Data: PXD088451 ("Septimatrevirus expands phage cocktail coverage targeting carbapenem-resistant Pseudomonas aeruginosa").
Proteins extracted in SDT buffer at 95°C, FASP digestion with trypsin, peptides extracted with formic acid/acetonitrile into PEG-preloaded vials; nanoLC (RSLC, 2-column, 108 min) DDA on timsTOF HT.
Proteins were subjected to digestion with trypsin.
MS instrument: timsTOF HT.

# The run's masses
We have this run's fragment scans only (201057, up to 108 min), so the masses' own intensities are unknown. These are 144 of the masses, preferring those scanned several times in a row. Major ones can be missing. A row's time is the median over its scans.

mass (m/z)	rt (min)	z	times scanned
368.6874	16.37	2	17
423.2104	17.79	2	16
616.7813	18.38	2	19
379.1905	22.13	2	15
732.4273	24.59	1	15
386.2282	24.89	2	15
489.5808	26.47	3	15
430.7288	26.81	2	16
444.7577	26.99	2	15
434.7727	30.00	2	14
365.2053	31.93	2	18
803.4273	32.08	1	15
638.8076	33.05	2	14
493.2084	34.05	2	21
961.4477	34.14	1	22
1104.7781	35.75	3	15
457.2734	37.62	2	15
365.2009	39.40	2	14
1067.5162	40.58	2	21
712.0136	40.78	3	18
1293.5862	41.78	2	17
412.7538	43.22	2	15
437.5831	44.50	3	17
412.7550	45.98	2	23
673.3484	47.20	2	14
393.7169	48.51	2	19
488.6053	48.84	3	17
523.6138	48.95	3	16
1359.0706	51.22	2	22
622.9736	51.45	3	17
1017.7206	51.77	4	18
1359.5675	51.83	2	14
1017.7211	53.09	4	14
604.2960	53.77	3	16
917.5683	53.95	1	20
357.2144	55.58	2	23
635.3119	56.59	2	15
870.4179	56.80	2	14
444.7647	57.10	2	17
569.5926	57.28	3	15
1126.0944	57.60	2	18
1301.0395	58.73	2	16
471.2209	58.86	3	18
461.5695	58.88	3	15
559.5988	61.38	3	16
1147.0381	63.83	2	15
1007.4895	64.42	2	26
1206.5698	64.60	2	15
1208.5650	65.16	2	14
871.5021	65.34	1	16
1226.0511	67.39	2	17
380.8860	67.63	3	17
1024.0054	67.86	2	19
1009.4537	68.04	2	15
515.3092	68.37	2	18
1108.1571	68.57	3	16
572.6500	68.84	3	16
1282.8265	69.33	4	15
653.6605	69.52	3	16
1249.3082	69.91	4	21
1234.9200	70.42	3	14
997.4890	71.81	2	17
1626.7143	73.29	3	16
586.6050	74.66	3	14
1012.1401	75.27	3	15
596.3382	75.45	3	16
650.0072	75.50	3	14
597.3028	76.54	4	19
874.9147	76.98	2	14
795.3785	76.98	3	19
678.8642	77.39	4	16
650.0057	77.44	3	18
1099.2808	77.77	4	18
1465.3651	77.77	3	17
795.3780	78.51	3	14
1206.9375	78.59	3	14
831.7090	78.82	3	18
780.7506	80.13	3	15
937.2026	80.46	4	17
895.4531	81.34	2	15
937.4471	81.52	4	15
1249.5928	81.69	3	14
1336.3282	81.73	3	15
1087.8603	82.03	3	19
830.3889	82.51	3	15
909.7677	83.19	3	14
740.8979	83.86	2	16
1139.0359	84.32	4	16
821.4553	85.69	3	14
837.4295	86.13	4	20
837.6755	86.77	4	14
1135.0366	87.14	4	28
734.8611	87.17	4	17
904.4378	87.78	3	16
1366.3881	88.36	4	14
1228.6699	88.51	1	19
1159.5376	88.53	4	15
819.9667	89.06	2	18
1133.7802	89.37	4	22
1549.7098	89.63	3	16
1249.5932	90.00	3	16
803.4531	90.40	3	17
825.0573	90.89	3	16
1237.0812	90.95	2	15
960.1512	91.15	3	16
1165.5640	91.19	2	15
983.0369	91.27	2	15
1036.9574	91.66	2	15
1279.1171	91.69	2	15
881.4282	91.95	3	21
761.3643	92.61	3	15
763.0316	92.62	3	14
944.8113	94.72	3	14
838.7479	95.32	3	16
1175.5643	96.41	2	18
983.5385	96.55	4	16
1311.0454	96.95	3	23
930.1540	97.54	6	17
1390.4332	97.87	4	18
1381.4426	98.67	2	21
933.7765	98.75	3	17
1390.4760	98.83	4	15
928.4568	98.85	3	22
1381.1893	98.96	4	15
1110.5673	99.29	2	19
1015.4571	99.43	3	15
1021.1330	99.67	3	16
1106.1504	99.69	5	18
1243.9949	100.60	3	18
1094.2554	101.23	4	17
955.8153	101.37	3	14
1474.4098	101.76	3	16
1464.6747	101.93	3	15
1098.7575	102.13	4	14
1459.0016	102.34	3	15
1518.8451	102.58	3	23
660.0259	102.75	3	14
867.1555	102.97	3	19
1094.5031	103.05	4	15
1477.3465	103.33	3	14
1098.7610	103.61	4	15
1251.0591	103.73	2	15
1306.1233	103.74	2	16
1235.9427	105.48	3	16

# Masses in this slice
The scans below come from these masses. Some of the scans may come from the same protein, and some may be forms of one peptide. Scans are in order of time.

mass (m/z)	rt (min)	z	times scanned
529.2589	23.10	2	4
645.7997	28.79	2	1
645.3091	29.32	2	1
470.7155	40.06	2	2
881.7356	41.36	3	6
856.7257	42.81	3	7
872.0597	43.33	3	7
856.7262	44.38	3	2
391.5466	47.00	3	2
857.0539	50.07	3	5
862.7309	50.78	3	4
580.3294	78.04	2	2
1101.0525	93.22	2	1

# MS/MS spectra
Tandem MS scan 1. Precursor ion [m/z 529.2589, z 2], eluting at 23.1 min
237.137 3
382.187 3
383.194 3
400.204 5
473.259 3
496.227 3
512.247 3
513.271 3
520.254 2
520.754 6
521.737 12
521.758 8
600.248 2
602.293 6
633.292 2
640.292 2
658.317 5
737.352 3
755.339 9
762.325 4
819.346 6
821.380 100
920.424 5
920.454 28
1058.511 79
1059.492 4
Assigned peaks:
821.380	y6
920.454	y7
755.339	b6
520.754	parent-NH3++
400.204	b3
658.317	y5
237.137	b2
512.247	y4-NH3
382.187	b3-H2O
520.254	parent-H2O++
Leading candidate: HVYEPEQR
Conf.: firm

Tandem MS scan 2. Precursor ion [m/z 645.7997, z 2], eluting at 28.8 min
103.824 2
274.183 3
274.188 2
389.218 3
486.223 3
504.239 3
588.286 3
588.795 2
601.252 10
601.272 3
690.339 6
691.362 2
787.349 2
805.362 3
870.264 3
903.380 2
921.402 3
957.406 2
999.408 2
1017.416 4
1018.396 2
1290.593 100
Assigned peaks:
1290.593	parent
601.252	b5
690.339	y6
1017.416	b9
805.362	y7
504.239	y4
588.286	y10++
389.218	y3
486.223	b4
903.380	y8-NH3
274.188	y2
999.408	b9-H2O
787.349	b7
Leading candidate: DRVDN[+0.9840]SVDDVR
Conf.: firm

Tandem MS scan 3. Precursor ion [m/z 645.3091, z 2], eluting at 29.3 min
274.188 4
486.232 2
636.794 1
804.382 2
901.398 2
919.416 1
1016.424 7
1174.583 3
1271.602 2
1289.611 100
Compared with scan 2, the neutral mass is about 0.98 Da lighter. Recurring here: scan 2's b4 and y2. Shifted by that mass: scan 2's b9 to 1016.424, y7 to 804.382.
Assigned peaks:
1289.611	parent
1016.424	b9
274.188	y2
1174.583	y10
901.398	b8
486.232	b4
804.382	y7
636.794	parent-NH3++
919.416	y8
Leading candidate: DRVDNSVDDVR
Conf.: firm

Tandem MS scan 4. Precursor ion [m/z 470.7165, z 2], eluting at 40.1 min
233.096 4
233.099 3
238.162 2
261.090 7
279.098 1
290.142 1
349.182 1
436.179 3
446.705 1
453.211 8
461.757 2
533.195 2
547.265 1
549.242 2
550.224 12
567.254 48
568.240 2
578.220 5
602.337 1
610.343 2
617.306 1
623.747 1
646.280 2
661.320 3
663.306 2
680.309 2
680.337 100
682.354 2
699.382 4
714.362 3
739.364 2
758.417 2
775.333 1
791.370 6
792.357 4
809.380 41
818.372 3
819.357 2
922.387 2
Assigned peaks:
680.337	y5
567.254	y4
809.380	y6
550.224	y4-NH3
453.211	y3
261.090	b2
791.370	y6-H2O
792.357	y6-NH3
233.096	a2
436.179	y3-NH3
663.306	y5-NH3
549.242	y4-H2O
290.142	y2
279.098	internal YD
Leading candidate: MELNYDR
Conf.: firm

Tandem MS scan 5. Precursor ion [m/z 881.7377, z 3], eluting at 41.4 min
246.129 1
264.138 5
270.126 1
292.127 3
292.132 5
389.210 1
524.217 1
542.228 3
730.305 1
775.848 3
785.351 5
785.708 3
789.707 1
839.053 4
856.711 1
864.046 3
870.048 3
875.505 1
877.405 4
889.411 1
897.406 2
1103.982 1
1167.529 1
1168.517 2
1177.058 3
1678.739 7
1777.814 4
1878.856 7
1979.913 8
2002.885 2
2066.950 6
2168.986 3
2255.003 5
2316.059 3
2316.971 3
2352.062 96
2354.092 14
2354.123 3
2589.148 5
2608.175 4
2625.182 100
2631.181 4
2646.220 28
Assigned peaks:
2352.062	y22
1979.913	y18
1878.856	y17
1678.739	y15
2066.950	y19
264.138	a2
2255.003	b21
1777.814	y16
839.053	y23+++
292.127	b2
2002.885	b19-H2O
1167.529	y22-H2O++
389.210	y3
889.411	y16++
Leading candidate: QYPSTSTTVEGH[+57.0215]TDSVGTDAYNQK
Conf.: speculative

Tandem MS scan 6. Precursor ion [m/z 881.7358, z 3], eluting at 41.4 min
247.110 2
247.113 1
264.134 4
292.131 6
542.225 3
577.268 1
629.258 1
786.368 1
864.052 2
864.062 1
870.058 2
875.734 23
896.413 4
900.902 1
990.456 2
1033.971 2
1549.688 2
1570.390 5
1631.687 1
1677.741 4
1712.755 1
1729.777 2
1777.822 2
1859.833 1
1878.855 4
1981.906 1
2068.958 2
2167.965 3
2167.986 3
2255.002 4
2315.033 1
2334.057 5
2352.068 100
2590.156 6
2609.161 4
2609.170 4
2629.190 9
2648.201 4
Assigned peaks:
2352.068	y22
875.734	parent-H2O+++
292.131	b2
2334.057	y22-H2O
1878.855	y17
896.413	y8
264.134	a2
2255.002	b21
2167.965	y20
1033.971	y19++
990.456	y18++
1549.688	y14
1777.822	y16
1729.777	b16-H2O
1631.687	b15-NH3
577.268	b5
Leading candidate: QYPSTSTTVEGH[+57.0215]TDSVGTDAYNQK
Conf.: speculative

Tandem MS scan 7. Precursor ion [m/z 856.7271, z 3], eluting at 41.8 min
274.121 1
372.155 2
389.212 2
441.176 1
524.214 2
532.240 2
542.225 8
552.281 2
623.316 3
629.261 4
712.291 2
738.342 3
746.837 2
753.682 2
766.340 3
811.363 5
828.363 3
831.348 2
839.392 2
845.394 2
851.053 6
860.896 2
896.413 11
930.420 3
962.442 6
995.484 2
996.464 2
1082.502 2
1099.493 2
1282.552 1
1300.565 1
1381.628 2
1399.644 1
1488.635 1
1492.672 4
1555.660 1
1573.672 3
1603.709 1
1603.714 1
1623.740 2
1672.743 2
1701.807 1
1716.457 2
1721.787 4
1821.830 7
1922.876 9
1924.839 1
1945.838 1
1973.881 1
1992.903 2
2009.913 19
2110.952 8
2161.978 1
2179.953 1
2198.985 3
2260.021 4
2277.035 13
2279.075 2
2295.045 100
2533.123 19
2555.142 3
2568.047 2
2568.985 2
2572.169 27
Assigned peaks: no assignments
Leading candidate: not identified

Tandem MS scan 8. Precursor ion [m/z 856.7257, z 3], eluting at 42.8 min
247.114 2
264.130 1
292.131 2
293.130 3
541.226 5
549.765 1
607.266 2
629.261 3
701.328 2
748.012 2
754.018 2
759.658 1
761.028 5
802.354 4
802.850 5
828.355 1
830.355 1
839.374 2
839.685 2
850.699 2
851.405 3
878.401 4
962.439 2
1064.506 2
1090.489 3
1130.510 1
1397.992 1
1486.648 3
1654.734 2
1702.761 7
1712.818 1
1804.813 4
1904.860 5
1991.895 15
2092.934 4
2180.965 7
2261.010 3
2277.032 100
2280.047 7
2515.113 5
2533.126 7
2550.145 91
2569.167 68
Assigned peaks:
2277.032	y22
1991.895	y19
1702.761	y16
1904.860	y18
802.850	y15++ 13C
2092.934	y20
802.354	y15++
878.401	y8-H2O
1486.648	b14-H2O
1090.489	b21++
1654.734	b16-H2O
292.131	b2
839.374	y7
1064.506	y10
1130.510	y22-NH3++
264.130	a2
828.355	b16-NH3++
Leading candidate: QYPSTSTTVEGHTDS[-18.0106]VGTDAYNQK
Conf.: speculative
Other candidates: QYPSTSTTVEGHTDSVGT[-18.0106]DAYNQK, speculative; QYPSTSTTVEGHTDSVGTD[-18.0106]AYNQK, speculative; QYPSTSTTVEGHT[-18.0106]DSVGTDAYNQK, speculative
The fragments leave the site open.

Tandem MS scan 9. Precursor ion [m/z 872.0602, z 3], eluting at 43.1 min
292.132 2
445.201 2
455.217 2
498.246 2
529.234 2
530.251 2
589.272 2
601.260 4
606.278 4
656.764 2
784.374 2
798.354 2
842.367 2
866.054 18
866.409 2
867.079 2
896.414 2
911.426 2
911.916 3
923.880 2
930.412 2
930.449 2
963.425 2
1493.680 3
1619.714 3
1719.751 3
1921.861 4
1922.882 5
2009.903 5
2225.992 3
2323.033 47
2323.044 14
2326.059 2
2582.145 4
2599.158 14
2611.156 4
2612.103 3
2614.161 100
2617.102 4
Assigned peaks:
2614.161	parent
2323.033	y22
866.054	parent-H2O+++
1922.882	y18
2009.903	y19
1619.714	b15
2225.992	y21
930.412	b18-NH3++
498.246	y9++
896.414	y8
292.132	b2
911.426	y17++
Leading candidate: QYPS[+27.9949]TSTTVEGHTDSVGTDAYNQK
Conf.: speculative
Other candidates: QYPSTS[+27.9949]TTVEGHTDSVGTDAYNQK, speculative; QYPST[+27.9949]STTVEGHTDSVGTDAYNQK, speculative
The fragments leave the site open.

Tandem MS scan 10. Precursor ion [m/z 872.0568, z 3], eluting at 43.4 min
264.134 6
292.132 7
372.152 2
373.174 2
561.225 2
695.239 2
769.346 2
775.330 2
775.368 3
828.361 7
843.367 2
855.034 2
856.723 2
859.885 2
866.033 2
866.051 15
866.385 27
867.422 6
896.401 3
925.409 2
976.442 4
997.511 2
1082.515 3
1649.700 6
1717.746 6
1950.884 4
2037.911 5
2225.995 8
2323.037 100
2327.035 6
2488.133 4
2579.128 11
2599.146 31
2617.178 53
Assigned peaks: no assignments
Leading candidate: no peptide assigned

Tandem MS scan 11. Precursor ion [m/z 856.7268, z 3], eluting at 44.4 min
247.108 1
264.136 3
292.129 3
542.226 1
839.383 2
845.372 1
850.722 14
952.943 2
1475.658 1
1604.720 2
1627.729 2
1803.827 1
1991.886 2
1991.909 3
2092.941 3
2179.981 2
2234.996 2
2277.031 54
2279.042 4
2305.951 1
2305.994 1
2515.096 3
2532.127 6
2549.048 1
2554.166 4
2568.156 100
Assigned peaks:
2568.156	parent
2277.031	y22
850.722	parent-H2O+++
292.129	b2
264.136	a2
2092.941	y20
952.943	y18++
1991.886	y19
2179.981	b21
839.383	y7
1475.658	y14-NH3
1803.827	y17
Leading candidate: QYPSTSTT[-18.0106]VEGHTDSVGTDAYNQK
Conf.: speculative
Other candidates: QYPSTSTTVEGHT[-18.0106]DSVGTDAYNQK, speculative; QYPSTSTTVEGHTD[-18.0106]SVGTDAYNQK, speculative; QYPSTSTTVEGHTDS[-18.0106]VGTDAYNQK, speculative
The fragments leave the site open.

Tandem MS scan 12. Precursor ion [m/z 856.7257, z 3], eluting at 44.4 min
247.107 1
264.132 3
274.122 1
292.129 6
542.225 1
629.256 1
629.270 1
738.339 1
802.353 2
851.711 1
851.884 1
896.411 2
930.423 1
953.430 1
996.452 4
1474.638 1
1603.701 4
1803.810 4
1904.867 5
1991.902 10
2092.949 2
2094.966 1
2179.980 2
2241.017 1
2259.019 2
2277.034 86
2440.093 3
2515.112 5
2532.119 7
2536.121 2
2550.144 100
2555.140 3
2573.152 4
Assigned peaks:
2277.034	y22
1991.902	y19
292.129	b2
1904.867	y18
1603.701	y15
1803.810	y17
996.452	y19++
2440.093	y23
264.132	a2
2092.949	y20
802.353	y15++
2259.019	y22-H2O
896.411	y8
1474.638	y14
851.884	y16++
274.122	b2-H2O
738.339	y6
Leading candidate: QYPSTSTTVEGHT[-18.0106]DSVGTDAYNQK
Conf.: speculative
Other candidates: QYPSTSTTVEGHTD[-18.0106]SVGTDAYNQK, speculative; QYPSTSTTVEGHTDS[-18.0106]VGTDAYNQK, speculative; QYPSTSTTVE[-18.0106]GHTDSVGTDAYNQK, speculative
The fragments leave the site open.

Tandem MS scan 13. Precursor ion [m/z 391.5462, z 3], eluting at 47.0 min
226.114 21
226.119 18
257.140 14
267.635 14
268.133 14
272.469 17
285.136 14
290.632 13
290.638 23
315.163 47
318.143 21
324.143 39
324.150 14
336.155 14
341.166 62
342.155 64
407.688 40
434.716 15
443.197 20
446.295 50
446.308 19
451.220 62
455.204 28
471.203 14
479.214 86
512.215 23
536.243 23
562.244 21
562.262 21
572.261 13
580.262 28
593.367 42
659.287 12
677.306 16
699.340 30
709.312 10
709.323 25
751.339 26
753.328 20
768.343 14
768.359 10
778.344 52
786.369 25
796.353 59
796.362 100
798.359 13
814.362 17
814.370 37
Assigned peaks:
479.214	b4
342.155	b3
451.220	a4
796.353	b7-H2O
446.295	y4
593.367	y5
407.688	b7++
324.143	b3-H2O
580.262	b5
786.369	a7
709.323	b6-H2O
318.143	internal TFS-H2O
562.244	b5-H2O
814.362	b7
336.155	internal TFS
257.140	a2
285.136	b2
290.632	b5++
Leading candidate: HFGHTFSVLK
Conf.: firm

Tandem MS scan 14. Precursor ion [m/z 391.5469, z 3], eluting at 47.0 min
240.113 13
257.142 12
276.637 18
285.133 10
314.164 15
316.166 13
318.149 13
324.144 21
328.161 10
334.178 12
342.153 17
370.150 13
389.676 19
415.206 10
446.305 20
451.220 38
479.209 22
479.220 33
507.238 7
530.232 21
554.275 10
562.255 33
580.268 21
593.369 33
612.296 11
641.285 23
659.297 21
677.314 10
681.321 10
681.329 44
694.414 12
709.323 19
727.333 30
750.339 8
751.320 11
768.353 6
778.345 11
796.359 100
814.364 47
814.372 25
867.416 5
Same precursor as scan 13 and at about the same time. Shared peaks include that scan's b2, b3, b4, b5, b7, y4 and y5.
Assigned peaks:
796.359	b7-H2O
814.364	b7
451.220	a4
479.220	b4
562.255	b5-H2O
593.369	y5
727.333	b6
324.144	b3-H2O
580.268	b5
446.305	y4
709.323	b6-H2O
342.153	b3
314.164	a3
316.166	internal FSV-H2O
240.113	b4++
694.414	y6
334.178	internal FSV
257.142	a2
285.133	b2
Leading candidate: HFGHTFSVLK
Conf.: firm

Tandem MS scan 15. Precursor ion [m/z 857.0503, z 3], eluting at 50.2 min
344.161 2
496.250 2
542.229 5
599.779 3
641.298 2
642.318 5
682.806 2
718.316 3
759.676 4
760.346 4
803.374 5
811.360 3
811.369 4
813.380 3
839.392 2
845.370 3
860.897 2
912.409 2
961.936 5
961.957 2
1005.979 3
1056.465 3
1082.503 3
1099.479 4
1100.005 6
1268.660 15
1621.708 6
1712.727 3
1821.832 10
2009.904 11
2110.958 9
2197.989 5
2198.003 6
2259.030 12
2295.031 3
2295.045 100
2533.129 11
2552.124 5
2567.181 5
Assigned peaks:
2009.904	y19
1821.832	y17
2110.958	y20
1621.708	y15
2197.989	y21
542.229	b5-H2O
961.936	y18++
1099.479	y21++
718.316	y13++
2295.031	y22
1082.503	y10
1712.727	b17-H2O
811.360	y15++
344.161	a3
860.897	y16++
839.392	y7
Leading candidate: [-17.0265]-QYPSTSTTVEGHTDSVGTDAYNQK
Conf.: good

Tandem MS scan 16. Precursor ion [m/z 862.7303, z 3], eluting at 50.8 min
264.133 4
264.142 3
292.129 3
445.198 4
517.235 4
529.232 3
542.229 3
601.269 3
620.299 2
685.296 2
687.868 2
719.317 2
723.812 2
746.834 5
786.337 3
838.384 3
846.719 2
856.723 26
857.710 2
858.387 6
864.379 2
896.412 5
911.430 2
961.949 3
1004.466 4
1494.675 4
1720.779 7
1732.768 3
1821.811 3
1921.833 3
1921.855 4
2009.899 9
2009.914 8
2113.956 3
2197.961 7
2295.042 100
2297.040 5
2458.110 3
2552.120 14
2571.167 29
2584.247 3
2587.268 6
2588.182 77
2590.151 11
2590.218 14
Against scan 15, the neutral mass is about 17.04 Da heavier. Recurring here: that scan's y17, y18++, y19 and y22.
Assigned peaks:
2295.042	y22
856.723	parent-H2O+++
2009.899	y19
2197.961	b21
1720.779	y16
896.412	y8
746.834	y14++
264.133	a2
2458.110	y23
292.129	b2
961.949	y18++
1821.811	y17
911.430	y17++
Leading candidate: QYPSTSTTVEGHTDSVGTDAYNQK
Conf.: good

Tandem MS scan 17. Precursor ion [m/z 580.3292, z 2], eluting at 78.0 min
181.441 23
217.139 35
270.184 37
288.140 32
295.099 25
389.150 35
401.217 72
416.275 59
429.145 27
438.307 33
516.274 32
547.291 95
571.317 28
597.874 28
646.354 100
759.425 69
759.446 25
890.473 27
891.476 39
Assigned peaks:
646.354	y6
547.291	y5
401.217	b4
270.184	b3
571.317	parent-H2O++
890.473	y8
759.446	y7
Leading candidate: GVLMLVSIN[+0.9840]GR
Conf.: fair

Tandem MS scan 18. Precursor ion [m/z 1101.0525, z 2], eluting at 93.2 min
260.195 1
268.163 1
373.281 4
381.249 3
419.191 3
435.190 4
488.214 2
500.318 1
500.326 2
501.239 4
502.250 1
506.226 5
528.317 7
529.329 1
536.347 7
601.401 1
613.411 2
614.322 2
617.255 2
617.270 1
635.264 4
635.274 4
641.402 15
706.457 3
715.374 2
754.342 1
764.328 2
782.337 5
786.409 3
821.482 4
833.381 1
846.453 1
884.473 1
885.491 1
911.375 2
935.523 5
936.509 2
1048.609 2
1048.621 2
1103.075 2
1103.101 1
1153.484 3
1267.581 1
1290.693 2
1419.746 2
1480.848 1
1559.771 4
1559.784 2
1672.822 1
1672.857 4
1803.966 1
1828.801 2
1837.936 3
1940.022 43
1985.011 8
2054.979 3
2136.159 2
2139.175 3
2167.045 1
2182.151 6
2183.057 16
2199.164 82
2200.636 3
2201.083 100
Assigned peaks:
2201.083	parent
1985.011	y17
536.347	y4
935.523	y8
782.337	b7
506.226	b5
821.482	y7
373.281	y3
635.264	b6
435.190	b4
1837.936	y16
2054.979	b18
706.457	y6
1153.484	b10
1048.609	y9
911.375	b8
1828.801	b16
1419.746	y12
617.255	b6-H2O
488.214	b5-H2O
1290.693	y11
764.328	b7-H2O
260.195	y2
754.342	a7
Leading candidate: SEFAAEFENQLNDGLYLIK
Conf.: firm

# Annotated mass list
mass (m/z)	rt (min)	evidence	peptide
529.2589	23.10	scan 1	HVYEPEQR
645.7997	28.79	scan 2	DRVDN[+0.9840]SVDDVR
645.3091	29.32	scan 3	DRVDNSVDDVR
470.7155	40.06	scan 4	MELNYDR
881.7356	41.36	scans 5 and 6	QYPSTSTTVEGH[+57.0215]TDSVGTDAYNQK (only a guess)
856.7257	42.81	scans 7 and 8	QYPSTSTTVEGHTDS[-18.0106]VGTDAYNQK (only a guess)
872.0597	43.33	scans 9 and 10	QYPS[+27.9949]TSTTVEGHTDSVGTDAYNQK (only a guess)
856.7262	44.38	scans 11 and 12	QYPSTSTTVEGHT[-18.0106]DSVGTDAYNQK (site uncertain)
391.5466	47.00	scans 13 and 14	HFGHTFSVLK
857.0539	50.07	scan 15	[-17.0265]-QYPSTSTTVEGHTDSVGTDAYNQK
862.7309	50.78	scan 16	QYPSTSTTVEGHTDSVGTDAYNQK
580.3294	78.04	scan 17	GVLMLVSIN[+0.9840]GR (uncertain)
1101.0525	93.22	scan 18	SEFAAEFENQLNDGLYLIK